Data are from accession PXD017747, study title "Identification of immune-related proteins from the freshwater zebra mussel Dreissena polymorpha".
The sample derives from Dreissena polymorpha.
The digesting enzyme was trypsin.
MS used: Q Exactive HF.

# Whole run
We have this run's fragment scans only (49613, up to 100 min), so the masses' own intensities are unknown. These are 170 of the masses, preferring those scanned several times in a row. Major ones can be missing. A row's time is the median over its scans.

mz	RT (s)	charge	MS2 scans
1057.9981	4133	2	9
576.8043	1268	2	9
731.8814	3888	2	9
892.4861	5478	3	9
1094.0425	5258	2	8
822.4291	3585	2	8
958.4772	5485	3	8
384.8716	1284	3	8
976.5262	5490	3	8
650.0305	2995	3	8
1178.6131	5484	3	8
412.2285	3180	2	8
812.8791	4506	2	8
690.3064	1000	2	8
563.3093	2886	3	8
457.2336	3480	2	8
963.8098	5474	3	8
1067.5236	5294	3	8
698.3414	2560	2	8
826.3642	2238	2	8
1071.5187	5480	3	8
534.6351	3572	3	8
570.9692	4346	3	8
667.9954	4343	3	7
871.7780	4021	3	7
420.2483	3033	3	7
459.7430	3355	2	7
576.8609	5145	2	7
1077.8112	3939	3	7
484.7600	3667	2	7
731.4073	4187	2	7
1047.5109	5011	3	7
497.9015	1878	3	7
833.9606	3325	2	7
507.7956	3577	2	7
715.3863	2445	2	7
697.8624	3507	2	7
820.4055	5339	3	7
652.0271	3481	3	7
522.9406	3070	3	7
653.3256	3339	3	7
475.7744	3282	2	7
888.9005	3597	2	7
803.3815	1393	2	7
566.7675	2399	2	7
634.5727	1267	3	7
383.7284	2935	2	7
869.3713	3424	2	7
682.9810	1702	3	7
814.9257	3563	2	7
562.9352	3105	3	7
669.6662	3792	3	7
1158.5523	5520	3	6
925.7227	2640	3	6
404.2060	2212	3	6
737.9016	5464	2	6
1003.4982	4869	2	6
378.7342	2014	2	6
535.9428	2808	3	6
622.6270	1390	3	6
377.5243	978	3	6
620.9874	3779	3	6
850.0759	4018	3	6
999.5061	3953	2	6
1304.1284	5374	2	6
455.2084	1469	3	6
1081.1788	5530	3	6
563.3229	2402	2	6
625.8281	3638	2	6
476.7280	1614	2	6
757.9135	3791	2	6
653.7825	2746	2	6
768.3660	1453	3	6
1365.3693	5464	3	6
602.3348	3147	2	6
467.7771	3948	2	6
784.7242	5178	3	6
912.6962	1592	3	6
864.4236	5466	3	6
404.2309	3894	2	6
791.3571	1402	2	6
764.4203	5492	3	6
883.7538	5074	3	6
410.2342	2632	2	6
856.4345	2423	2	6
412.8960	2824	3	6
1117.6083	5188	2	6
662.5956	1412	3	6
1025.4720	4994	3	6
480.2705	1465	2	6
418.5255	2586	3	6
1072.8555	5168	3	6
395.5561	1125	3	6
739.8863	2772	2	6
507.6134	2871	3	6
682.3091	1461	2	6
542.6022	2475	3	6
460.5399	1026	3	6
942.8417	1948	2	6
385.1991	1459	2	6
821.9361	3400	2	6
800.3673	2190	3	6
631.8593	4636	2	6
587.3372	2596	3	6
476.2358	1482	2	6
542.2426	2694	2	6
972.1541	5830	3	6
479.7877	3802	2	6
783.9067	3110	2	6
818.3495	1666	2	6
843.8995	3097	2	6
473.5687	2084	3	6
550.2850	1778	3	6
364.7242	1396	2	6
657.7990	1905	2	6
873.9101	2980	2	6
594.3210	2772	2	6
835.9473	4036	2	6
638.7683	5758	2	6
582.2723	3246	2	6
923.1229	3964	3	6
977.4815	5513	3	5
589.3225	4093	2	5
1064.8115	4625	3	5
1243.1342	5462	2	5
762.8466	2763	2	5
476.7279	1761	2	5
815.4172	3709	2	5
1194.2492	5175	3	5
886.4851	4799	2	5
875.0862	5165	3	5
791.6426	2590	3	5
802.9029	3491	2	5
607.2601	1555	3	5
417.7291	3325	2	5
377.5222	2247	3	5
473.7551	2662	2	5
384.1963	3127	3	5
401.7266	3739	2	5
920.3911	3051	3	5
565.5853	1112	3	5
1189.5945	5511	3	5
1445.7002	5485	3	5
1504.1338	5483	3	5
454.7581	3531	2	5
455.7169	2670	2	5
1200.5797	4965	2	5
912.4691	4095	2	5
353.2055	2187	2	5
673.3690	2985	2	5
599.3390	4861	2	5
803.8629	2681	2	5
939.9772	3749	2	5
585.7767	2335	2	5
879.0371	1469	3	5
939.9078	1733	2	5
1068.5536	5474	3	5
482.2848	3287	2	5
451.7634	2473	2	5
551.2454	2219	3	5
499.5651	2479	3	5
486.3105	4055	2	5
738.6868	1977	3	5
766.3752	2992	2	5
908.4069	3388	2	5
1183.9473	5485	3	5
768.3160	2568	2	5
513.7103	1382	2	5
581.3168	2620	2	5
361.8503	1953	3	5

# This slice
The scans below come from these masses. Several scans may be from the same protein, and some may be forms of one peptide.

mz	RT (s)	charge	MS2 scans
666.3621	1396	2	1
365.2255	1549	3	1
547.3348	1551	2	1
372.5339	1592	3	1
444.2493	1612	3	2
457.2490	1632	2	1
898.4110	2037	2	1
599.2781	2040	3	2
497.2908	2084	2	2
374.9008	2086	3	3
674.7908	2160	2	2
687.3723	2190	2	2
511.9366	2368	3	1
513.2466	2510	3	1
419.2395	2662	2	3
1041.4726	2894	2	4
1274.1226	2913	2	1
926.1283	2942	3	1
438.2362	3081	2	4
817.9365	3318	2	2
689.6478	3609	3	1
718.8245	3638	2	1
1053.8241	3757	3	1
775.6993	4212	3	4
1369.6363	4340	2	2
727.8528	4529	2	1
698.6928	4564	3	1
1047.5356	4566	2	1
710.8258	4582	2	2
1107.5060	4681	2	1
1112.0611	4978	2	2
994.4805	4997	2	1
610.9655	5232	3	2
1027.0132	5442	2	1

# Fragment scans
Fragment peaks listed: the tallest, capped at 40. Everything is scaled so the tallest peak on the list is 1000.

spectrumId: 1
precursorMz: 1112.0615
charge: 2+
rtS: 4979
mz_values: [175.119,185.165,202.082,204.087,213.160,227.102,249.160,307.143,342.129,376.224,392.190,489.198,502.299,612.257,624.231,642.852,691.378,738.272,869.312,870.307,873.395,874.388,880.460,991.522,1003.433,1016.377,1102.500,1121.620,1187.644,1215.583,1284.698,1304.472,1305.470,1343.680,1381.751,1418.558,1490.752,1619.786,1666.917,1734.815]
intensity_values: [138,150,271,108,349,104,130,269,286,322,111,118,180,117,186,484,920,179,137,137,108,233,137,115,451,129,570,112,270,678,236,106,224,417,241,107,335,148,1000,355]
Fragment ions: {"y1 +R": 175.119, "y4 +C(+57.02)NY": 612.257, "y6 +YV": 874.388, "y7 +E": 1003.433, "y8 +V": 1102.500, "y9 +L": 1215.583, "y10 +K": 1343.680, "y11 +F": 1490.752, "y12 +E": 1619.786, "y13 +D": 1734.815, "b2 +VL": 213.160, "b3 +Y": 376.224, "b9": 1121.620, "b8-NH3": 991.522, "a2": 185.165}
Ranked matches:
- VLYIDEFKLVEYVC(+57.02)NYR [99%]
Apparently also in the isolation window: NSNPEDFLC(+57.02)QFMNSDDC(+57.02)K (2+), giving b2 202.082, y2 307.143, y5 624.231, y6 738.272, y7 869.312, y8 1016.377, y10 1304.472

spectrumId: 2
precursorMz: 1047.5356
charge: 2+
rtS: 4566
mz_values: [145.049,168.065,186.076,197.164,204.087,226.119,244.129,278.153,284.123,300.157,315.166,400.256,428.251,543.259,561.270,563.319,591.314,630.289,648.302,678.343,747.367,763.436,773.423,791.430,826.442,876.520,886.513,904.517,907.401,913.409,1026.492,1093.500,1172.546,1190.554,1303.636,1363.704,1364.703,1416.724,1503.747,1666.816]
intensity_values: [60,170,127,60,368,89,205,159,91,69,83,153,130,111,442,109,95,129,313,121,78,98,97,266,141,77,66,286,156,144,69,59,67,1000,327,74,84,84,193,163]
Fragment ions: {"y2 +MK": 278.153, "y5 +PAD": 561.270, "y6 +S": 648.302, "y7 +V": 747.367, "y8 +C(+57.02)": 907.401, "y10 +SV": 1093.500, "y11 +P": 1190.554, "y12 +L": 1303.636, "y13 +I": 1416.724, "y14 +S": 1503.747, "y15 +Y": 1666.816, "b2 +KD": 244.129, "b3 +A": 315.166, "b4 +I": 428.251, "b5 +Y": 591.314, "b6 +S": 678.343, "b7 +I": 791.430, "b8 +L": 904.517, "y5-H2O": 543.259, "y6-H2O": 630.289, "y11-H2O": 1172.546, "b2-H2O": 226.119, "b7-H2O": 773.423, "a4": 400.256, "a5": 563.319, "a7": 763.436, "a8": 876.520, "internal PAD": 284.123, "internal DAI": 300.157}
Ranked matches:
- KDAIYSILPSVC(+57.02)VSPADMK [99%]

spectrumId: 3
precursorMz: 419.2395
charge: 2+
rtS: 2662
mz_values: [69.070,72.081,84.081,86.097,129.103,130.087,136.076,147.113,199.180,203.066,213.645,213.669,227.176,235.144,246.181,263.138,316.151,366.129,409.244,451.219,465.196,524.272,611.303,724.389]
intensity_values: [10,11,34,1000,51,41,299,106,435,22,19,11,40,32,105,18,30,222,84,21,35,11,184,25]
Fragment ions: {"y1 +K": 147.113, "y2 +V": 246.181, "y3 +Y": 409.244, "y4 +D": 524.272, "y5 +S": 611.303, "y6 +I": 724.389, "b2 +LI": 227.176, "y1-H2O": 129.103, "y1-NH3": 130.087, "a2": 199.180, "internal SD": 203.066, "internal YV-CO": 235.144, "internal YV": 263.138, "internal ISD": 316.151, "internal SDY": 366.129, "internal SDYV": 465.196, "Imm-V": 72.081, "Imm-K-NH3": 84.081, "Imm-L/I": 86.097, "Imm-Y": 136.076}
Ranked matches:
- LISDYVK [99%]

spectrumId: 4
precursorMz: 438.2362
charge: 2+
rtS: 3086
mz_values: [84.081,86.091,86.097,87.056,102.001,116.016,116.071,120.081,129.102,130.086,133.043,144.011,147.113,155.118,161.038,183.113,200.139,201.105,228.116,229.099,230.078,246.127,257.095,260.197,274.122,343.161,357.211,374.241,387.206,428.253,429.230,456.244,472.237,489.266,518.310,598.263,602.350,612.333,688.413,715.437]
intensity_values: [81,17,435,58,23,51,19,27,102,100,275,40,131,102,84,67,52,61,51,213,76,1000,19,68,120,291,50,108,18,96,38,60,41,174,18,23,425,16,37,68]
Fragment ions: {"y1 +K": 147.113, "y2 +I": 260.197, "y3 +N": 374.241, "y4 +D": 489.266, "y5 +L": 602.350, "y6 +L": 715.437, "b2 +C(+57.02)L": 274.122, "b3 +L": 387.206, "y1-H2O": 129.102, "y1-NH3": 130.086, "y3-NH3": 357.211, "y4-NH3": 472.237, "b5-H2O": 598.263, "a1": 133.043, "a2": 246.127, "prec-H2O++": 429.230, "internal DN": 230.078, "internal LDN": 343.161, "internal LLDN": 456.244, "Imm-K-NH3": 84.081, "Imm-L/I": 86.097, "Imm-N": 87.056}
Ranked matches:
- C(+57.02)LLDNIK [99%]

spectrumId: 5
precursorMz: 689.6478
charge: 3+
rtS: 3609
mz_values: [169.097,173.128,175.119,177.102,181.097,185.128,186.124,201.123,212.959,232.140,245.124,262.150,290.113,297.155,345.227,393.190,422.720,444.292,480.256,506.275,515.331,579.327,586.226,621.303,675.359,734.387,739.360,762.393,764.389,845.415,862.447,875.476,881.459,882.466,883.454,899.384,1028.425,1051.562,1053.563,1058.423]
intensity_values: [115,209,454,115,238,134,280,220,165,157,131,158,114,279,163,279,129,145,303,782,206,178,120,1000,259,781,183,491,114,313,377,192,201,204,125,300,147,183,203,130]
Fragment ions: {"y1 +R": 175.119, "y2 +S": 262.150, "y3 +M": 393.190, "y4 +I": 506.275, "y5 +D": 621.303, "y6 +I": 734.387, "y7 +Q": 862.447, "b2 +GK": 186.124, "b10": 1058.423, "y2-NH3": 245.124, "y7-NH3": 845.415, "y7-H2O++": 422.720, "b2-NH3": 169.097, "internal PAQ": 297.155, "internal PAQC(+57.02)E": 586.226}
Ranked matches:
- GKPAQC(+57.02)EN(+0.98)DGFQIDIMSR [70%]
- GKPAQ(+0.98)C(+57.02)ENDGFQIDIMSR [25%]
The peaks do not settle the modification site.

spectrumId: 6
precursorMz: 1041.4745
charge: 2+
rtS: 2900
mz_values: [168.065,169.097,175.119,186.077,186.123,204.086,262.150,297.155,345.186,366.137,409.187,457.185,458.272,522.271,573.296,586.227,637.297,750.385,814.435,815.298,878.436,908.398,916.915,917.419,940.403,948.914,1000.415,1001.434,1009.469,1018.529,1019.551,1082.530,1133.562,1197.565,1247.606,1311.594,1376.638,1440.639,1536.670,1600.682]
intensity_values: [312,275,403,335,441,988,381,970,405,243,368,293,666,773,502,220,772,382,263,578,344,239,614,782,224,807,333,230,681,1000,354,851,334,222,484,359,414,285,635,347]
Fragment ions: {"y1 +R": 175.119, "y2 +S": 262.150, "y3 +M(+15.99)": 409.187, "y4 +I": 522.271, "y5 +D": 637.297, "y6 +I": 750.385, "y7 +Q": 878.436, "y9 +GF": 1082.530, "y10 +D": 1197.565, "y11 +N": 1311.594, "y12 +E": 1440.639, "y13 +C(+57.02)": 1600.682, "y16++ +PAQ": 948.914, "b2 +GK": 186.123, "b9": 1000.415, "y3-CH4SO": 345.186, "y4-CH4SO": 458.272, "y5-CH4SO": 573.296, "y9-CH4SO": 1018.529, "y10-CH4SO": 1133.562, "y11-CH4SO": 1247.606, "y12-CH4SO": 1376.638, "y13-CH4SO": 1536.670, "y16-CH4SO++": 916.915, "y16-NH3++": 940.403, "b2-NH3": 169.097, "prec-CH4SO++": 1009.469, "internal PAQ": 297.155, "internal PAQC(+57.02)": 457.185, "internal PAQC(+57.02)E": 586.227, "y16-CH4SO++ M+1": 917.419}
Ranked matches:
- GKPAQC(+57.02)ENDGFQIDIM(+15.99)SR [99%]

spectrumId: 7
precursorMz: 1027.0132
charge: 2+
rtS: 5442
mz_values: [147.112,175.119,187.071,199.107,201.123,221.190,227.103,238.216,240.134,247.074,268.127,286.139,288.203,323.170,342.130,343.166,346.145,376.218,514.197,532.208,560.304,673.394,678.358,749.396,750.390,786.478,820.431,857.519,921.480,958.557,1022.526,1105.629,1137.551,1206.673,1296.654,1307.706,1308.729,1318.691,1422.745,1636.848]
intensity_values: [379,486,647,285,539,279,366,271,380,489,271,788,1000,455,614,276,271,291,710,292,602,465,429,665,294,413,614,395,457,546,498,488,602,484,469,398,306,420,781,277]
Fragment ions: {"y1 +K": 147.112, "y5": 560.304, "y6 +I": 673.394, "y7 +L": 786.478, "y8 +A": 857.519, "y9 +T": 958.557, "y10 +F": 1105.629, "y11 +T": 1206.673, "y12 +T": 1307.706, "y13 +D": 1422.745, "y15 +DV": 1636.848, "b2 +EG": 187.071, "b3 +V": 286.139, "b5 +MD": 532.208, "y2-NH3": 201.123, "b3-H2O": 268.127, "b5-H2O": 514.197, "internal MD": 247.074, "internal VMD": 346.145}
Ranked matches:
- EGVMDVDTTFTALINDLAK [99%]

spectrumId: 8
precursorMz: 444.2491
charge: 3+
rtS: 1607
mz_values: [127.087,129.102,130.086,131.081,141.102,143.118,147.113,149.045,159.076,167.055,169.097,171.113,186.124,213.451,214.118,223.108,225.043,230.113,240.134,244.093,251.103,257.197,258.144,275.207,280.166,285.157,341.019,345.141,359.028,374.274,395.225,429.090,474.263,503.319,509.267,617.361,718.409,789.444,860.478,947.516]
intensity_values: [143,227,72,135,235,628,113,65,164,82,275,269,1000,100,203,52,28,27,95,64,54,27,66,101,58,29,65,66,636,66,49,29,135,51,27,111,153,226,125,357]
Fragment ions: {"y1 +K": 147.113, "y2 +K": 275.207, "y3 +V": 374.274, "y4 +E": 503.319, "y5 +N": 617.361, "y6 +T": 718.409, "y7 +A": 789.444, "y7++": 395.225, "y8 +A": 860.478, "y9 +S": 947.516, "y9++": 474.263, "b2 +NV": 214.118, "b3 +A": 285.157, "y1-H2O": 129.102, "y1-NH3": 130.086, "y2-H2O": 257.197, "a2": 186.124, "internal SA-CO": 131.081, "internal VA-CO": 143.118, "internal SA": 159.076, "internal VA": 171.113, "internal SAA": 230.113, "internal AVS-H2O": 240.134, "internal NE": 244.093, "internal AVS": 258.144, "internal TNE": 345.141}
Ranked matches:
- NVAVSAATNEVKK [99%]

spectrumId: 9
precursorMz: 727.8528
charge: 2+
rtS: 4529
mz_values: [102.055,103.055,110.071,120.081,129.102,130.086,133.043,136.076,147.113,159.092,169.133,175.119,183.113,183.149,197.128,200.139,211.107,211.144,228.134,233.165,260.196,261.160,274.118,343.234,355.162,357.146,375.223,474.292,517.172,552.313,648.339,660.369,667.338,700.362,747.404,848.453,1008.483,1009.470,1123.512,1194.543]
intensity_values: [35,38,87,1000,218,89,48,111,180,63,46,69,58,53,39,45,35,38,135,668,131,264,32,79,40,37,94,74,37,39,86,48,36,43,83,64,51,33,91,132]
Fragment ions: {"y1 +K": 147.113, "y2 +I": 260.196, "y3 +D": 375.223, "y4 +V": 474.292, "y5 +W": 660.369, "y6 +S": 747.404, "y7 +T": 848.453, "y8 +C(+57.02)": 1008.483, "y9 +D": 1123.512, "y10 +A": 1194.543, "b2 +FL": 261.160, "y1-H2O": 129.102, "y1-NH3": 130.086, "a2": 233.165, "internal SW": 274.118, "Imm-F": 120.081, "Imm-C(cam)": 133.043, "Imm-W": 159.092}
Ranked matches:
- FLADC(+57.02)TSWVDIK [99%]

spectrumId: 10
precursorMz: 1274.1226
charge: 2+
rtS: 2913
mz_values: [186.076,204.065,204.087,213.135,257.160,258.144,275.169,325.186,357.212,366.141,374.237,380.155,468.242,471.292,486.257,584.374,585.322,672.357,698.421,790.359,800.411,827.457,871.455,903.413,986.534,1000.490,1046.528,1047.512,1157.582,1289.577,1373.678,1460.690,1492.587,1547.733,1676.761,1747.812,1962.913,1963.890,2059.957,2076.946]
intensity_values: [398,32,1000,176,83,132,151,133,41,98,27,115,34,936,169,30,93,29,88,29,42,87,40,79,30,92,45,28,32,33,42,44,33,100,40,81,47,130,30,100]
Fragment ions: {"y2 +QK": 275.169, "y3 +V": 374.237, "y4 +P": 471.292, "y5 +I": 584.374, "y6 +N": 698.421, "y7 +E": 827.457, "y10 +C(+57.02)AV": 1157.582, "y12 +DT": 1373.678, "y13 +S": 1460.690, "y14 +S": 1547.733, "y15 +E": 1676.761, "y16 +A": 1747.812, "y18 +SQ": 1962.913, "b3 +LDK": 357.212, "b4 +E": 486.257, "b5 +V": 585.322, "b6 +S": 672.357, "b7 +Q": 800.411, "b8 +A": 871.455, "b9 +E": 1000.490, "b12 +SSD": 1289.577, "b18": 1963.890, "b19 +I": 2076.946, "y2-H2O": 257.160, "y2-NH3": 258.144, "b4-H2O": 468.242, "internal NIP": 325.186}
Ranked matches:
- LDKEVSQAESSDTC(+57.02)AVENIPVQK [99%]

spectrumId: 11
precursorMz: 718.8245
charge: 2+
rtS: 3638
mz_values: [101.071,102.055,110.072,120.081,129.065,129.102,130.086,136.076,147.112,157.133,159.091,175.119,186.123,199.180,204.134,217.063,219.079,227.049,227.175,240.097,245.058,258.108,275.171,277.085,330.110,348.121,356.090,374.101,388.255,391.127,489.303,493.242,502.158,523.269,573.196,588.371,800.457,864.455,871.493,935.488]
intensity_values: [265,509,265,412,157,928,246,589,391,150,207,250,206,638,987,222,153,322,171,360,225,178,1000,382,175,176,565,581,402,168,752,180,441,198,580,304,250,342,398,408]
Fragment ions: nothing assigned
Ranked matches: no confident match

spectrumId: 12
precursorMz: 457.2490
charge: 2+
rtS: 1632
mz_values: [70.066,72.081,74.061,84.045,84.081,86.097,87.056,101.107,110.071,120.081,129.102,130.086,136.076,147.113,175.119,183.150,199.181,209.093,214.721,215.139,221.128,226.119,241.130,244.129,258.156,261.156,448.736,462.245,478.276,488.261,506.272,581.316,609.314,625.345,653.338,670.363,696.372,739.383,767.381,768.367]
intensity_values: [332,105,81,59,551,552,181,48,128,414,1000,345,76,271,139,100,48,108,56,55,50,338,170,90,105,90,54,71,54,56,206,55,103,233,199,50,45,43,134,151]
Fragment ions: {"y1 +K": 147.113, "y2 +N": 261.156, "b2 +TR": 258.156, "b4 +FT": 506.272, "b5 +F": 653.338, "b6 +N": 767.381, "y1-H2O": 129.102, "y1-NH3": 130.086, "y2-NH3": 244.129, "b2-NH3": 241.130, "b4-H2O": 488.261, "a1": 74.061, "a4": 478.276, "a5": 625.345, "a6": 739.383, "prec-NH3++": 448.736, "Imm-K-NH3": 84.081, "Imm-N": 87.056, "Imm-K": 101.107, "Imm-F": 120.081}
Ranked matches:
- TRFTFNK [98%]

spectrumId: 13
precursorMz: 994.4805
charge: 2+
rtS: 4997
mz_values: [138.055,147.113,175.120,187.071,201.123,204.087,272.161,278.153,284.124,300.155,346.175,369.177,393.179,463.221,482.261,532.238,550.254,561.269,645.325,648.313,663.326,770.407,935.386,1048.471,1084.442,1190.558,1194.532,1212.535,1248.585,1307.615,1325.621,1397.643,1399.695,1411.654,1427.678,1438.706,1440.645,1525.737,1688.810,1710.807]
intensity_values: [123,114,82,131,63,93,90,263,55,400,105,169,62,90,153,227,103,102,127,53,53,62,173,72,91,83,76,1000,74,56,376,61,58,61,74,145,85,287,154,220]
Fragment ions: nothing assigned
Ranked matches: no confident match

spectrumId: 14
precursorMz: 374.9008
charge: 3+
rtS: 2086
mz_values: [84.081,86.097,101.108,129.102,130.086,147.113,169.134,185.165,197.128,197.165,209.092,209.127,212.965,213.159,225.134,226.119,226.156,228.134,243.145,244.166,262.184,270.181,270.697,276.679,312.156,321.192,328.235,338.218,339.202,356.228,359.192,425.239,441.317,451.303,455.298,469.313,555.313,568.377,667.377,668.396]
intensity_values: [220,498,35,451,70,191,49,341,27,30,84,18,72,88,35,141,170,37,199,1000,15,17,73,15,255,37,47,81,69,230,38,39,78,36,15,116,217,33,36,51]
Fragment ions: {"y1 +K": 147.113, "y2 +P": 244.166, "y3 +D": 359.192, "y5 +PV": 555.313, "y6 +I": 668.396, "b2 +VL": 213.159, "b4 +NK": 455.298, "b5 +I": 568.377, "y1-H2O": 129.102, "y1-NH3": 130.086, "y2-H2O": 226.156, "a2": 185.165, "internal PV-CO": 169.134, "internal PV": 197.128, "internal LN": 228.134, "internal NK": 243.145, "internal PVD": 312.156, "internal LNK": 356.228, "internal IPVD": 425.239, "internal LNKI": 469.313, "Imm-K-NH3": 84.081, "Imm-L/I": 86.097, "Imm-K": 101.108}
Ranked matches:
- VLNKIPVDPK [99%]

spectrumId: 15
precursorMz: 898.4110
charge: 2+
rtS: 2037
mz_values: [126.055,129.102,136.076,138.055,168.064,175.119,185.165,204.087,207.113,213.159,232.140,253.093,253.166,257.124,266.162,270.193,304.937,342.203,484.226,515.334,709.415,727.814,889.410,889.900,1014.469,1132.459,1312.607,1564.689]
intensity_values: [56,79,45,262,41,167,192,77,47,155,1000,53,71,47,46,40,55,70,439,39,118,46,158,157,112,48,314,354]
Fragment ions: {"y1 +R": 175.119, "y2 +G": 232.140, "y4 +HD": 484.226, "y11++": 727.814, "b2 +LV": 213.159, "b3 +E": 342.203, "b10": 1312.607, "b12 +HD": 1564.689, "a2": 185.165, "prec-H2O++": 889.410, "prec-NH3++": 889.900, "internal DH": 253.093, "Imm-Y": 136.076}
Ranked matches:
- LVEYVC(+57.02)NYRDHDGR [90%]

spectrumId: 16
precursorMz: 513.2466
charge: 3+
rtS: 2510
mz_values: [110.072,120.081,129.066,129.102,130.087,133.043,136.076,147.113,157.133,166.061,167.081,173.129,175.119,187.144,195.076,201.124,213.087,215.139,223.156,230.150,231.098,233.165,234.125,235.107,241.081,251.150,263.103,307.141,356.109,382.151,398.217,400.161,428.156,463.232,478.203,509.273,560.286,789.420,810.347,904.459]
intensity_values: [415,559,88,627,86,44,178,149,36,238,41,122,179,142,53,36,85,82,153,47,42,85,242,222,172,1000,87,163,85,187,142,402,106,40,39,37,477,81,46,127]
Fragment ions: {"y1 +K": 147.113, "y2 +C(+57.02)": 307.141, "y4 +GV": 463.232, "y5 +P": 560.286, "y8 +DTK": 904.459, "y9++ +I": 509.273, "y1-H2O": 129.102, "y1-NH3": 130.087, "b2-H2O": 241.081, "b3-H2O": 356.109, "a2": 231.098, "Imm-F": 120.081, "Imm-C(cam)": 133.043}
Ranked matches:
- EEDFIDTKPGVC(+57.02)K [99%]

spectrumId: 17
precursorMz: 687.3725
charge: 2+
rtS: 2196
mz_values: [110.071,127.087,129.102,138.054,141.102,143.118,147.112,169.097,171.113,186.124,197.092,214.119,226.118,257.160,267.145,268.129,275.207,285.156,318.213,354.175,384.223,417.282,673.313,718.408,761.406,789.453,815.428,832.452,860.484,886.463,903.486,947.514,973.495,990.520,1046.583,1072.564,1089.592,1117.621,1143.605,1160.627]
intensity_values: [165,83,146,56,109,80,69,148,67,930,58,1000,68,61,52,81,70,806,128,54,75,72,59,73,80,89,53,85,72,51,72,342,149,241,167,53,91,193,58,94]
Relative to scan 8, the neutral mass is about 43.00 Da heavier. Shared peaks include that scan's b2, b3 and y1. Moved by the same mass: that scan's y2 to 318.213, y3 to 417.282, y7 to 832.452, y8 to 903.486, y9 to 990.520.
Fragment ions: {"y1 +K": 147.112, "y2 +K(+43.01)": 318.213, "y3 +V": 417.282, "y7": 832.452, "y8 +A": 903.486, "y9 +S": 990.520, "y10 +V": 1089.592, "y11 +A": 1160.627, "b2 +NV": 214.119, "b3 +A": 285.156, "b4 +V": 384.223, "y1-H2O": 129.102, "y7-NH3": 815.428, "y8-NH3": 886.463, "y9-NH3": 973.495, "y10-NH3": 1072.564, "y11-NH3": 1143.605, "b2-NH3": 197.092, "b3-H2O": 267.145, "b3-NH3": 268.129, "a2": 186.124, "a3": 257.160, "internal VA-CO": 143.118, "internal VA": 171.113}
Ranked matches:
- NVAVSAATNEVK(+43.01)K [90%]

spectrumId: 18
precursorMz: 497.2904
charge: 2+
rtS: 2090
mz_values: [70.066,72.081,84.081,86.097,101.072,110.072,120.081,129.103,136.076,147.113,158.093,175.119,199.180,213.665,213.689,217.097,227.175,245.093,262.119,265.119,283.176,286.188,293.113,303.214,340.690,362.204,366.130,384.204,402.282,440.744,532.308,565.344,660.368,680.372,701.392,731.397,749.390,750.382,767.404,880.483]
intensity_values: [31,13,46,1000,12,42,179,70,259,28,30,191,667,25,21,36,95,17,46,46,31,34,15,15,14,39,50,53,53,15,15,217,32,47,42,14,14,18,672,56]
Against scan 3, the neutral mass is about 156.10 Da heavier. Recurring here: scan 3's b2. Shifted by that mass: that scan's y1 to 303.214 (y2 here), y2 to 402.282 (y3 here), y3 to 565.344 (y4 here), y4 to 680.372 (y5 here), y5 to 767.404 (y6 here).
Fragment ions: {"y1 +R": 175.119, "y2 +K": 303.214, "y3 +V": 402.282, "y4 +Y": 565.344, "y4++": 283.176, "y5 +D": 680.372, "y5++": 340.690, "y6 +S": 767.404, "y6++": 384.204, "y7 +I": 880.483, "y7++": 440.744, "b2 +LI": 227.175, "y1-NH3": 158.093, "y2-NH3": 286.188, "y6-H2O": 749.390, "y6-NH3": 750.382, "a2": 199.180, "internal SDY": 366.130, "Imm-V": 72.081, "Imm-K-NH3": 84.081, "Imm-L/I": 86.097, "Imm-Y": 136.076}
Ranked matches:
- LISDYVKR [99%]

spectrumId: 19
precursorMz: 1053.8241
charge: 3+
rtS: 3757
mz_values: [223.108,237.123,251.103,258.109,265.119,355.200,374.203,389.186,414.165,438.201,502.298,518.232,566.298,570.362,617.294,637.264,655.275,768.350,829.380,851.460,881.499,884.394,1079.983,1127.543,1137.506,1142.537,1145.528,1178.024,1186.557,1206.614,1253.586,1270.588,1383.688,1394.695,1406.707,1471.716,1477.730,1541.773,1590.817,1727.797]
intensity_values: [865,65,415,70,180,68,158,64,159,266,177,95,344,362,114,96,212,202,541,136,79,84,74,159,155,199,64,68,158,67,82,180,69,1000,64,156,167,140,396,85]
Fragment ions: {"y4": 438.201, "y5 +K": 566.298, "y8 +TAI": 851.460, "y10 +C(+57.02)M": 1142.537, "y11 +Q": 1270.588, "y12 +I": 1383.688, "y14 +AS": 1541.773, "y16 +GE": 1727.797, "y20++": 1079.983, "y22++ +VN": 1186.557, "b2 +SY": 251.103, "b3 +Y": 414.165, "y4-CH4SO": 374.203, "y5-CH4SO": 502.298, "y11-NH3": 1253.586, "y13-CH4SO": 1406.707, "y22-NH3++": 1178.024, "b6-H2O": 655.275, "b7-H2O": 768.350, "a2": 223.108, "internal YT-CO": 237.123, "internal GEA": 258.109, "internal YT": 265.119}
Ranked matches:
- SYYTGTIVNSNTEGEASIQC(+57.02)MTAIKGM(+15.99)SK as its M+2 isotope [80%]
- SYYTGTIVN(+0.98)SNTEGEASIQC(+57.02)MTAIKGM(+15.99)SK as its M+1 isotope [5%]
A deamidated peptide is hard to tell from a heavier isotope of the unmodified one.

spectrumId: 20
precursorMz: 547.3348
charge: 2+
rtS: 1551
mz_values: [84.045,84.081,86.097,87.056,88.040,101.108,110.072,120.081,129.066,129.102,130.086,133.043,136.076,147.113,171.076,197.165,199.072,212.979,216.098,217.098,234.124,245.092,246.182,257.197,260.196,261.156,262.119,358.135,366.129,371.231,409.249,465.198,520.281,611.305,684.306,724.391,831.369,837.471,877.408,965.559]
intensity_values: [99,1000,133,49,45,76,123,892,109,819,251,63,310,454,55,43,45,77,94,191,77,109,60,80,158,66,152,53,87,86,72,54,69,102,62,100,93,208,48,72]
Against scan 3, this peptide measures about 256.19 Da heavier. The peaks in common include scan 3's y1, y2, y3, y5 and y6.
Fragment ions: {"y1 +K": 147.113, "y2 +V": 246.182, "y3 +Y": 409.249, "y5 +SD": 611.305, "y6 +I": 724.391, "y7 +L": 837.471, "y8 +K": 965.559, "b2 +KK": 257.197, "y1-H2O": 129.102, "y1-NH3": 130.086, "a1": 101.108, "internal SDY": 366.129, "internal SDYV": 465.198, "Imm-K-NH3": 84.081, "Imm-L/I": 86.097, "Imm-D": 88.040, "Imm-Y": 136.076}
Ranked matches:
- KKLISDYVK [99%]

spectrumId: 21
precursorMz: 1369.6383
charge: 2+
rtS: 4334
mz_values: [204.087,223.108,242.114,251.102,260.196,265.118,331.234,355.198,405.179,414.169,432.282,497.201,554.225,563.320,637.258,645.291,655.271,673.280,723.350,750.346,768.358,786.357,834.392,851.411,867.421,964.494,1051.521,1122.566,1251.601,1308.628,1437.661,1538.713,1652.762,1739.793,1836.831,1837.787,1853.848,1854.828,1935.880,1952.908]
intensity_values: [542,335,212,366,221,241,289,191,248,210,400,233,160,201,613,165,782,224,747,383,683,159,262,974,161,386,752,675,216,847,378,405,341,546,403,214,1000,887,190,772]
Fragment ions: {"y2 +IK": 260.196, "y3 +A": 331.234, "y4 +T": 432.282, "y5 +M": 563.320, "y6 +C(+57.02)": 723.350, "y7 +Q": 851.411, "y8 +I": 964.494, "y9 +S": 1051.521, "y10 +A": 1122.566, "y11 +E": 1251.601, "y12 +G": 1308.628, "y13 +E": 1437.661, "y14 +T": 1538.713, "y15 +N": 1652.762, "y16 +S": 1739.793, "y17 +N": 1853.848, "y18 +V": 1952.908, "b2 +SY": 251.102, "b3 +Y": 414.169, "b6 +TGT": 673.280, "b7 +I": 786.357, "y7-NH3": 834.392, "y17-NH3": 1836.831, "y18-NH3": 1935.880, "b4-H2O": 497.201, "b5-H2O": 554.225, "b6-H2O": 655.271, "b7-H2O": 768.358, "b8-H2O": 867.421, "a2": 223.108, "a6": 645.291, "internal YT": 265.118}
Ranked matches:
- SYYTGTIVNSNTEGEASIQC(+57.02)MTAIK [99%]

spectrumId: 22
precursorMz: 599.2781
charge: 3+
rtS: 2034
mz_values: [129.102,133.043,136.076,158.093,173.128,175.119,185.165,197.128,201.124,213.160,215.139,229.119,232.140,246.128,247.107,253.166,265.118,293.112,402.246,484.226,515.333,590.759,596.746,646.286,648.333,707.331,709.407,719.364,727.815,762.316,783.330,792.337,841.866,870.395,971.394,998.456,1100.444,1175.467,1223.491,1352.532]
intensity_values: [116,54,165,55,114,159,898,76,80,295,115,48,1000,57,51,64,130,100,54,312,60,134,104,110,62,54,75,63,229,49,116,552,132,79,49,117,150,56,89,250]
The same neutral mass as scan 15, in a different charge state and at about the same time. Shared peaks include scan 15's b2, y1, y2, y4 and y11++.
Fragment ions: {"y1 +R": 175.119, "y2 +G": 232.140, "y4 +HD": 484.226, "y9++": 596.746, "y10++ +V": 646.286, "y11++ +Y": 727.815, "y12++ +E": 792.337, "y13++ +V": 841.866, "b2 +LV": 213.160, "y1-NH3": 158.093, "y9-NH3": 1175.467, "y12-H2O++": 783.330, "a2": 185.165, "internal VE-CO": 201.124, "internal VE": 229.119, "internal EY-CO": 265.118, "internal EY": 293.112, "Imm-C(cam)": 133.043, "Imm-Y": 136.076}
Ranked matches:
- LVEYVC(+57.02)NYRDHDGR [98%]

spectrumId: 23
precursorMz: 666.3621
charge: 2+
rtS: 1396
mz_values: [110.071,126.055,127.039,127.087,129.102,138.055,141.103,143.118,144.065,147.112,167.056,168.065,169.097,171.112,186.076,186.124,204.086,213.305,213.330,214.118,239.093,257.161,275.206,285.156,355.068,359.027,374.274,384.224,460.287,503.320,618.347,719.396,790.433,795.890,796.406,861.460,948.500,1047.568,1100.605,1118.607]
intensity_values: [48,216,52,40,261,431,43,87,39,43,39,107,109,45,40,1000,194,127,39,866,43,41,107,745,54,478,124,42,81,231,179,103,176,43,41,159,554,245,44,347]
Against scan 8, this peptide measures about 0.98 Da heavier. Recurring here: that scan's b2, b3, y1, y2, y3 and y4. Moved by the same mass: that scan's y5 to 618.347, y6 to 719.396, y7 to 790.433, y8 to 861.460, y9 to 948.500.
Fragment ions: {"y1 +K": 147.112, "y2 +K": 275.206, "y3 +V": 374.274, "y4 +E": 503.320, "y5 +N(+0.98)": 618.347, "y6 +T": 719.396, "y7 +A": 790.433, "y8 +A": 861.460, "y9 +S": 948.500, "y10 +V": 1047.568, "y11 +A": 1118.607, "b2 +NV": 214.118, "b3 +A": 285.156, "b4 +V": 384.224, "y1-H2O": 129.102, "y11-H2O": 1100.605, "a2": 186.124, "a3": 257.161, "internal VA-CO": 143.118, "internal VA": 171.112}
Ranked matches:
- NVAVSAATN(+0.98)EVKK [99%]

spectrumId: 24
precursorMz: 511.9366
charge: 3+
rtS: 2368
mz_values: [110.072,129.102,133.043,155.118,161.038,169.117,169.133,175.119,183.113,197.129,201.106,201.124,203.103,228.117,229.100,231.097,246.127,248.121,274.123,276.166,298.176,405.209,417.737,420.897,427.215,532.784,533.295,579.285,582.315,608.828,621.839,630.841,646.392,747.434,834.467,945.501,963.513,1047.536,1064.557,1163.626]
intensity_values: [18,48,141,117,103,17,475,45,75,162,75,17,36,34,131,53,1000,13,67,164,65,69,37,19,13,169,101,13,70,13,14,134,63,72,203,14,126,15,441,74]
Fragment ions: {"y1 +R": 175.119, "y2 +T": 276.166, "y3 +E": 405.209, "y5 +LK": 646.392, "y6 +T": 747.434, "y7 +S": 834.467, "y7++": 417.737, "y8 +E": 963.513, "y9 +T": 1064.557, "y9++": 532.784, "y10 +V": 1163.626, "y10++": 582.315, "y11++ +P": 630.841, "y11+++": 420.897, "b2 +C(+57.02)L": 274.123, "y8-H2O": 945.501, "y9-NH3": 1047.536, "y11-H2O++": 621.839, "a1": 133.043, "a2": 246.127, "internal PV-CO": 169.133, "internal VT-H2O": 183.113, "internal PV": 197.129, "internal VT": 201.124, "internal TE-CO": 203.103, "internal TE": 231.097, "internal PVT": 298.176, "internal PVTE": 427.215}
Ranked matches:
- C(+57.02)LPVTESTLKETR [99%]

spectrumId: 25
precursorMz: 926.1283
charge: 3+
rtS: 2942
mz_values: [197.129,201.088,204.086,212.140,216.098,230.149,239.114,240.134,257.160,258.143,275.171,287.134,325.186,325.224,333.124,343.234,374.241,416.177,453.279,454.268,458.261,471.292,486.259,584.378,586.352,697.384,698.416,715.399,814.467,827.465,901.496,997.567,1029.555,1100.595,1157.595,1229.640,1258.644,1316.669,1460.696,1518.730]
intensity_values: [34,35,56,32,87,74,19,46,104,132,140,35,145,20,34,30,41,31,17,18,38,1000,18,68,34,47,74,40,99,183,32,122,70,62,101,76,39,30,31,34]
Against scan 10, the neutral mass is about 229.13 Da heavier. Shared peaks include that scan's y2, y3, y4, y5, y6, y7, y10 and y13. Shifted by that mass: that scan's b3 to 586.352 (b5 here), b4 to 715.399 (b6 here), b5 to 814.467 (b7 here), b6 to 901.496 (b8 here), b7 to 1029.555 (b9 here).
Fragment ions: {"y2 +QK": 275.171, "y3 +V": 374.241, "y4 +P": 471.292, "y5 +I": 584.378, "y6 +N": 698.416, "y7 +E": 827.465, "y9 +AV": 997.567, "y10 +C(+57.02)": 1157.595, "y11 +T": 1258.644, "y13 +SD": 1460.696, "b2 +TK": 230.149, "b3 +L": 343.234, "b4 +D": 458.261, "b5 +K": 586.352, "b6 +E": 715.399, "b7 +V": 814.467, "b8 +S": 901.496, "b9 +Q": 1029.555, "b10 +A": 1100.595, "b11 +E": 1229.640, "b12 +S": 1316.669, "b14 +SD": 1518.730, "y2-H2O": 257.160, "y2-NH3": 258.143, "y4-H2O": 453.279, "y4-NH3": 454.268, "b2-H2O": 212.140, "b3-H2O": 325.224, "b6-H2O": 697.384, "internal PV": 197.129, "internal AE": 201.088, "internal SQ": 216.098, "internal SQA": 287.134, "internal NIP": 325.186, "internal TC(+57.02)A": 333.124, "internal SQAE": 416.177, "internal LDKE": 486.259}
Ranked matches:
- TKLDKEVSQAESSDTC(+57.02)AVENIPVQK [99%]

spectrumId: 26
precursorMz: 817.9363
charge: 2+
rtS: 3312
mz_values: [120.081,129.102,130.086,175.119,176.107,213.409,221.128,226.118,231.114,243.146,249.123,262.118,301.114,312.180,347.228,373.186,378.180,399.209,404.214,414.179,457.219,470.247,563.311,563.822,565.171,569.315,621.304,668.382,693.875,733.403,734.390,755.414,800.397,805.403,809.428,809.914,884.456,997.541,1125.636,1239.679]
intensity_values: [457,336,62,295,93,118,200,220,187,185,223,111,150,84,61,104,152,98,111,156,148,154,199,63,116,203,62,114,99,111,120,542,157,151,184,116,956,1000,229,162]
Fragment ions: {"y1 +R": 175.119, "y2 +H": 312.180, "y3 +S": 399.209, "y4 +A": 470.247, "y5 +V": 569.315, "y6 +V": 668.382, "y7 +S": 755.414, "y8 +E": 884.456, "y9 +L": 997.541, "y10 +K": 1125.636, "y11 +N": 1239.679, "y12++ +F": 693.875, "b2 +FT": 249.123, "b2-H2O": 231.114, "b3-H2O": 378.180, "b5-NH3": 621.304, "b6-H2O": 733.403, "b6-NH3": 734.390, "a2": 221.128, "prec-NH3++": 809.428, "internal NK": 243.146, "internal FN": 262.118, "Imm-F": 120.081}
Ranked matches:
- FTFNKLESVVASHR [99%]

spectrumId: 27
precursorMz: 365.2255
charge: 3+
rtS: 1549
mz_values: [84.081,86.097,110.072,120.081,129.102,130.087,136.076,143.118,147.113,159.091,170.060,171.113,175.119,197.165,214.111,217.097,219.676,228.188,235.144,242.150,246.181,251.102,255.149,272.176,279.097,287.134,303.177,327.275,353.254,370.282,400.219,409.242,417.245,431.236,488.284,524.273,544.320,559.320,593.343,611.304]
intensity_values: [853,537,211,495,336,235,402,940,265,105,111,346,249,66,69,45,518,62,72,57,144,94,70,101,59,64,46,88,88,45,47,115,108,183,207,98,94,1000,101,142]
The same neutral mass as scan 20, at another charge and at about the same time. The peaks in common include scan 20's y1, y2, y3 and y5.
Fragment ions: {"y1 +K": 147.113, "y2 +V": 246.181, "y3 +Y": 409.242, "y4 +D": 524.273, "y5 +S": 611.304, "b2++ +KK": 129.102, "b3 +L": 370.282, "y1-NH3": 130.087, "b3-NH3": 353.254, "Imm-K-NH3": 84.081, "Imm-L/I": 86.097, "Imm-Y": 136.076}
Ranked matches:
- KKLISDYVK [99%]

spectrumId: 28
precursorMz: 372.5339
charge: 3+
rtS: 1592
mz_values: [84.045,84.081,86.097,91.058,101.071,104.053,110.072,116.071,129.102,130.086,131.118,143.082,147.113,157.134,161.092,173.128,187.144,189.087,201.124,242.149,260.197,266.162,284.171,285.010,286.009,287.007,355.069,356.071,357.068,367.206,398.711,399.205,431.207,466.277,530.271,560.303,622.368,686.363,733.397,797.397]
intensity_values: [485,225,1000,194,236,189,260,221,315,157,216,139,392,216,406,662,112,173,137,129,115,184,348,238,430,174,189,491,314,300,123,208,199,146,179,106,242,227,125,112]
Fragment ions: {"y1 +K": 147.113, "y2 +H": 284.171, "y3 +M(+15.99)": 431.207, "y4 +V": 530.271, "y6 +GV": 686.363, "b2 +TS": 189.087, "y1-H2O": 129.102, "y1-NH3": 130.086, "y2-H2O": 266.162, "y3-CH4SO": 367.206, "y4-CH4SO": 466.277, "y6-CH4SO": 622.368, "y7-NH3": 797.397, "y7-NH3++": 399.205, "a2": 161.092, "Imm-Q-NH3": 84.045, "Imm-K-NH3": 84.081, "Imm-L/I": 86.097, "Imm-Q": 101.071, "Imm-M": 104.053, "Imm-H": 110.072}
Ranked matches:
- TSLQGVVM(+15.99)HK [99%]

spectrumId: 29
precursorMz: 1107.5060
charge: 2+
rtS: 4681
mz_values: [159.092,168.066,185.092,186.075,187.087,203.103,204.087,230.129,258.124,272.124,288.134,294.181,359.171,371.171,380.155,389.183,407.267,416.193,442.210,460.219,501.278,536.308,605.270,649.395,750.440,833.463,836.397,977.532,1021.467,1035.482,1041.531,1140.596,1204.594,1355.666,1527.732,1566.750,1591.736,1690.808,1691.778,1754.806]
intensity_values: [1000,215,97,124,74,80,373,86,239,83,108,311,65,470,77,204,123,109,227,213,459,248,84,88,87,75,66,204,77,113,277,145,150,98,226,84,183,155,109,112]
Fragment ions: {"y2 +FK": 294.181, "y3 +I": 407.267, "y4 +E": 536.308, "y5 +I": 649.395, "y6 +T": 750.440, "y9 +GSM(+15.99)": 1041.531, "y10 +Y": 1204.594, "y14": 1591.736, "y15 +Y": 1754.806, "b2 +TT": 203.103, "b3 +W": 389.183, "b4 +A": 460.219, "y9-CH4SO": 977.532, "y10-CH4SO": 1140.596, "y14-CH4SO": 1527.732, "y15-CH4SO": 1690.808, "b2-H2O": 185.092, "b3-H2O": 371.171, "b4-H2O": 442.210, "b5-H2O": 605.270, "internal WA-CO": 230.129, "internal WA": 258.124, "internal TW": 288.134, "internal TWA": 359.171, "Imm-W": 159.092}
Ranked matches:
- TTWAYGDNTYGSM(+15.99)TIEIFK [99%]

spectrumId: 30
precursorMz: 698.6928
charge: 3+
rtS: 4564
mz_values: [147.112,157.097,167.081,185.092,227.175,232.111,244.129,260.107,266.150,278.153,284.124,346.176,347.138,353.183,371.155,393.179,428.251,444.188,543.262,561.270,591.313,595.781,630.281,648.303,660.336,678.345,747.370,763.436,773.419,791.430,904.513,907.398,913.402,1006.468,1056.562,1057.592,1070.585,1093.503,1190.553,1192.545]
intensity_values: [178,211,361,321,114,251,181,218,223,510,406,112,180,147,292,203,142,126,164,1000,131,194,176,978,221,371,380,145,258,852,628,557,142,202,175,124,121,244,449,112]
The same neutral mass as scan 2, at another charge and at about the same time. Shared peaks include scan 2's b8, y2, y5, y6, y7, y8, y10 and y11.
Fragment ions: {"y1 +K": 147.112, "y2 +M": 278.153, "y3 +D": 393.179, "y5 +PA": 561.270, "y6 +S": 648.303, "y7 +V": 747.370, "y8 +C(+57.02)": 907.398, "y9 +V": 1006.468, "y10 +S": 1093.503, "y11 +P": 1190.553, "y11++": 595.781, "b2 +KD": 244.129, "b4 +AI": 428.251, "b5 +Y": 591.313, "b6 +S": 678.345, "b7 +I": 791.430, "b8 +L": 904.513, "y5-H2O": 543.262, "b6-H2O": 660.336, "b7-H2O": 773.419, "b10-H2O": 1070.585, "a7": 763.436, "internal PS-CO": 157.097, "internal PS-H2O": 167.081, "internal PS": 185.092, "internal IL": 227.175, "internal VC(+57.02)-CO": 232.111, "internal VC(+57.02)": 260.107, "internal PAD": 284.124, "internal SVC(+57.02)": 347.138, "internal SPAD": 371.155, "internal PSVC(+57.02)": 444.188}
Ranked matches:
- KDAIYSILPSVC(+57.02)VSPADMK [99%]

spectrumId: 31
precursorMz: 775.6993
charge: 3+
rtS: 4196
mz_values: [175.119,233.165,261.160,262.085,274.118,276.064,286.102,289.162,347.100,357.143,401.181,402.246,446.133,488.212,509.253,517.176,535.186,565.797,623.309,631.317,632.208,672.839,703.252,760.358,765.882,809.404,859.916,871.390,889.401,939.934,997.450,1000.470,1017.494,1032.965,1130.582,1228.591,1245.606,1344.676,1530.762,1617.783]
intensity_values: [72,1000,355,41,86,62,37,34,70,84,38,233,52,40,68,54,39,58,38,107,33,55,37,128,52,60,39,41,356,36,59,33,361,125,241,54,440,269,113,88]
Compared with scan 9, this peptide measures about 870.39 Da heavier. The peaks in common include scan 9's b2. Shifted by that mass: scan 9's y1 to 1017.494 (y8 here), y2 to 1130.582 (y9 here), y3 to 1245.606 (y10 here), y4 to 1344.676 (y11 here), y5 to 1530.762 (y12 here).
Fragment ions: {"y1 +R": 175.119, "y2 +N": 289.162, "y3 +L": 402.246, "y5 +ND": 631.317, "y6 +E": 760.358, "y7 +E": 889.401, "y8 +K": 1017.494, "y8++": 509.253, "y9 +I": 1130.582, "y9++": 565.797, "y10 +D": 1245.606, "y10++": 623.309, "y11 +V": 1344.676, "y11++": 672.839, "y12 +W": 1530.762, "y12++": 765.882, "y13 +S": 1617.783, "y13++": 809.404, "y14++ +T": 859.916, "y15++ +C(+57.02)": 939.934, "y16++ +D": 997.450, "y17++ +A": 1032.965, "b2 +FL": 261.160, "y7-H2O": 871.390, "y8-NH3": 1000.470, "y10-NH3": 1228.591, "a2": 233.165, "internal C(+57.02)T": 262.085, "internal SW": 274.118, "internal DC(+57.02)": 276.064, "internal ADC(+57.02)": 347.100, "internal WVD": 401.181, "internal SWVD": 488.212}
Ranked matches:
- FLADC(+57.02)TSWVDIKEENDLNR [99%]

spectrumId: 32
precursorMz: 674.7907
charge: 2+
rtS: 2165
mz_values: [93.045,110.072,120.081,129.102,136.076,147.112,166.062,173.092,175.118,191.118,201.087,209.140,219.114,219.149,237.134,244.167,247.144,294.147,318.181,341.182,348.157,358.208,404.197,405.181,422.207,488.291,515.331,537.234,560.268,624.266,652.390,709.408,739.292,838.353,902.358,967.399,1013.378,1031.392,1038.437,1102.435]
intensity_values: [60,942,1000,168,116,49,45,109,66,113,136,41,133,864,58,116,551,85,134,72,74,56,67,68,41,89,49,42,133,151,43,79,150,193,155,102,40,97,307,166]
Fragment ions: {"y1 +K": 147.112, "y2 +M(+15.99)": 294.147, "y3 +Q": 422.207, "y4 +D": 537.234, "y5 +S": 624.266, "y6 +D": 739.292, "y7 +Y": 902.358, "y8 +E": 1031.392, "y9 +A": 1102.435, "b2 +VF": 247.144, "b3 +A": 318.181, "y1-H2O": 129.102, "y3-CH4SO": 358.208, "y3-H2O": 404.197, "y3-NH3": 405.181, "y5-CH4SO": 560.268, "y7-CH4SO": 838.353, "y8-CH4SO": 967.399, "y8-H2O": 1013.378, "y9-CH4SO": 1038.437, "a2": 219.149, "internal AE-CO": 173.092, "internal FA-CO": 191.118, "internal AE": 201.087, "internal FA": 219.114, "internal FAE": 348.157, "Imm-F": 120.081, "Imm-Y": 136.076}
Ranked matches:
- VFAEYDSDQM(+15.99)K [99%]

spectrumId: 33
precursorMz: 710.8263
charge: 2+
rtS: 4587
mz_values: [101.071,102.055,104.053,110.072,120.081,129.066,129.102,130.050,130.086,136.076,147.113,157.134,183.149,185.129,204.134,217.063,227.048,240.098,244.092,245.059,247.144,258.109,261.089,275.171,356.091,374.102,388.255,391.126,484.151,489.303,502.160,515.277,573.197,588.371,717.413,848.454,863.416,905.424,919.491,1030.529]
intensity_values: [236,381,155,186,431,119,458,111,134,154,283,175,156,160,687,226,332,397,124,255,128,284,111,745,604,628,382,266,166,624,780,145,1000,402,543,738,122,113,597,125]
Fragment ions: {"y1 +K": 147.113, "y2 +G": 204.134, "y3 +A": 275.171, "y4 +L": 388.255, "y5 +T": 489.303, "y6 +V": 588.371, "y7 +E": 717.413, "y8 +M": 848.454, "y9 +A": 919.491, "b2 +C(+39.99)T": 245.059, "b3 +E": 374.102, "b4 +Q": 502.160, "b5 +A": 573.197, "y1-H2O": 129.102, "y1-NH3": 130.086, "y10-NH3": 1030.529, "y10-H2O++": 515.277, "b2-H2O": 227.048, "b3-H2O": 356.091, "b4-H2O": 484.151, "a2": 217.063, "internal AG": 129.066, "internal LA-CO": 157.134, "internal LA": 185.129, "internal EQ-H2O": 240.098, "internal EQ": 258.109, "internal ME": 261.089, "Imm-Q": 101.071, "Imm-E": 102.055, "Imm-M": 104.053}
Ranked matches:
- C(+39.99)TEQAMEVTLAGK [75%]

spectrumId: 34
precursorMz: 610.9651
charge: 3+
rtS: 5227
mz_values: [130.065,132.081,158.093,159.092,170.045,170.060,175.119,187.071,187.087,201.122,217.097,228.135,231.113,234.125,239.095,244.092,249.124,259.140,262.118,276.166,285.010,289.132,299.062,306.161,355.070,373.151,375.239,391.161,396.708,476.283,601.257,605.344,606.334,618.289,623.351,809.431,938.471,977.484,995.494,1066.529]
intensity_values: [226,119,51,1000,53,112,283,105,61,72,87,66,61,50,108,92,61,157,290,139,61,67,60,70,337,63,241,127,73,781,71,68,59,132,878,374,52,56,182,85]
Fragment ions: {"y1 +R": 175.119, "y2 +T": 276.166, "y3 +V": 375.239, "y4 +T": 476.283, "y5 +F": 623.351, "y6 +W": 809.431, "y7 +E": 938.471, "y8 +G": 995.494, "y9 +A": 1066.529, "b2 +FN": 262.118, "b5 +INE": 618.289, "y1-NH3": 158.093, "y2-NH3": 259.140, "y5-H2O": 605.344, "y6-NH3++": 396.708, "y8-H2O": 977.484, "b5-NH3": 601.257, "a2": 234.125, "internal GE": 187.071, "internal TV": 201.122, "internal NI": 228.135, "internal FT-H2O": 231.113, "internal NE": 244.092, "internal FT": 249.124, "internal GEW": 373.151, "internal NEF": 391.161, "Imm-W": 159.092}
Ranked matches:
- FNINEFAGEWFTVTR [99%]

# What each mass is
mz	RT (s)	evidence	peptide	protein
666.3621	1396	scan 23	NVAVSAATN(+0.98)EVKK	Uncharacterized protein (A0A9D4J1D9)
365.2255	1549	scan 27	KKLISDYVK	Uncharacterized protein (A0A9D4J1D9)
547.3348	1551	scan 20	KKLISDYVK	Uncharacterized protein (A0A9D4J1D9)
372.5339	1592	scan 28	TSLQGVVM(+15.99)HK	Uncharacterized protein (A0A9D4J1D9)
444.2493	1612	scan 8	NVAVSAATNEVKK	Uncharacterized protein (A0A9D4J1D9)
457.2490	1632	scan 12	TRFTFNK	Uncharacterized protein (A0A9D4J1D9)
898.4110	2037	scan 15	LVEYVC(+57.02)NYRDHDGR	Uncharacterized protein (A0A9D4J1D9)
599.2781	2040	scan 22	LVEYVC(+57.02)NYRDHDGR	Uncharacterized protein (A0A9D4J1D9)
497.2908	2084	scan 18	LISDYVKR	Uncharacterized protein (A0A9D4J1D9)
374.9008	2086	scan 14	VLNKIPVDPK	Uncharacterized protein (A0A9D4J1D9)
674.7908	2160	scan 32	VFAEYDSDQM(+15.99)K	Uncharacterized protein (A0A9D4J1D9)
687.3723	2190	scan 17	NVAVSAATNEVK(+43.01)K	Uncharacterized protein (A0A9D4J1D9)
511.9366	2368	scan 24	C(+57.02)LPVTESTLKETR	Uncharacterized protein (A0A9D4J1D9)
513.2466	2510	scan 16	EEDFIDTKPGVC(+57.02)K	Uncharacterized protein (A0A9D4J1D9)
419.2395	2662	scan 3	LISDYVK	Uncharacterized protein (A0A9D4J1D9)
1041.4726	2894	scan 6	GKPAQC(+57.02)ENDGFQIDIM(+15.99)SR	Uncharacterized protein (A0A9D4J1D9)
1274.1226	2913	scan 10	LDKEVSQAESSDTC(+57.02)AVENIPVQK	Uncharacterized protein (A0A9D4J1D9)
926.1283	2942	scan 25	TKLDKEVSQAESSDTC(+57.02)AVENIPVQK	Uncharacterized protein (A0A9D4J1D9)
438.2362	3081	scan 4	C(+57.02)LLDNIK	Uncharacterized protein (A0A9D4J1D9)
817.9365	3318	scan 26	FTFNKLESVVASHR	Uncharacterized protein (A0A9D4J1D9)
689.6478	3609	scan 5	GKPAQC(+57.02)EN(+0.98)DGFQIDIMSR (site uncertain)	Uncharacterized protein (A0A9D4J1D9)
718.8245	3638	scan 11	unlabelled	-
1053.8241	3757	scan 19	SYYTGTIVNSNTEGEASIQC(+57.02)MTAIKGM(+15.99)SK as its M+2 isotope (uncertain)	Uncharacterized protein (A0A9D4J1D9)
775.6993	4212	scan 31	FLADC(+57.02)TSWVDIKEENDLNR	Uncharacterized protein (A0A9D4J1D9)
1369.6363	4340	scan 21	SYYTGTIVNSNTEGEASIQC(+57.02)MTAIK	Uncharacterized protein (A0A9D4J1D9)
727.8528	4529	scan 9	FLADC(+57.02)TSWVDIK	Uncharacterized protein (A0A9D4J1D9)
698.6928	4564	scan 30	KDAIYSILPSVC(+57.02)VSPADMK	Uncharacterized protein (A0A9D4J1D9)
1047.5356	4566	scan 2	KDAIYSILPSVC(+57.02)VSPADMK	Uncharacterized protein (A0A9D4J1D9)
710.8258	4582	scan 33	C(+39.99)TEQAMEVTLAGK (uncertain)	Uncharacterized protein (A0A9D4J1D9), if the peptide is right
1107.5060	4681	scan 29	TTWAYGDNTYGSM(+15.99)TIEIFK	Uncharacterized protein (A0A9D4J1D9)
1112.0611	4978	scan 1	VLYIDEFKLVEYVC(+57.02)NYR	Uncharacterized protein (A0A9D4J1D9)
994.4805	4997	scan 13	unlabelled	-
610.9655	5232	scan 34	FNINEFAGEWFTVTR	Uncharacterized protein (A0A9D4J1D9)
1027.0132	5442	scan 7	EGVMDVDTTFTALINDLAK	Uncharacterized protein (A0A9D4J1D9)

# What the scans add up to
- Scans 1, 2, 3, 4, 5, 6, 7, 8, 9, 10, 12, 14, 15, 16, 17, 18, 19, 20, 21, 22, 23, 24, 25, 26, 27, 28, 29, 30, 31, 32 and 34: 25 peptides of Uncharacterized protein (DPMN_145644, A0A9D4J1D9). These scans cover residues 44-56, 60-103, 121-133, 172-189, 195-204, 213-225, 238-262, 279-294, 304-332, 404-422, 426-462, 477-486, 558-579 and 597-615 of its 667 residues. Scan 33 may belong here too.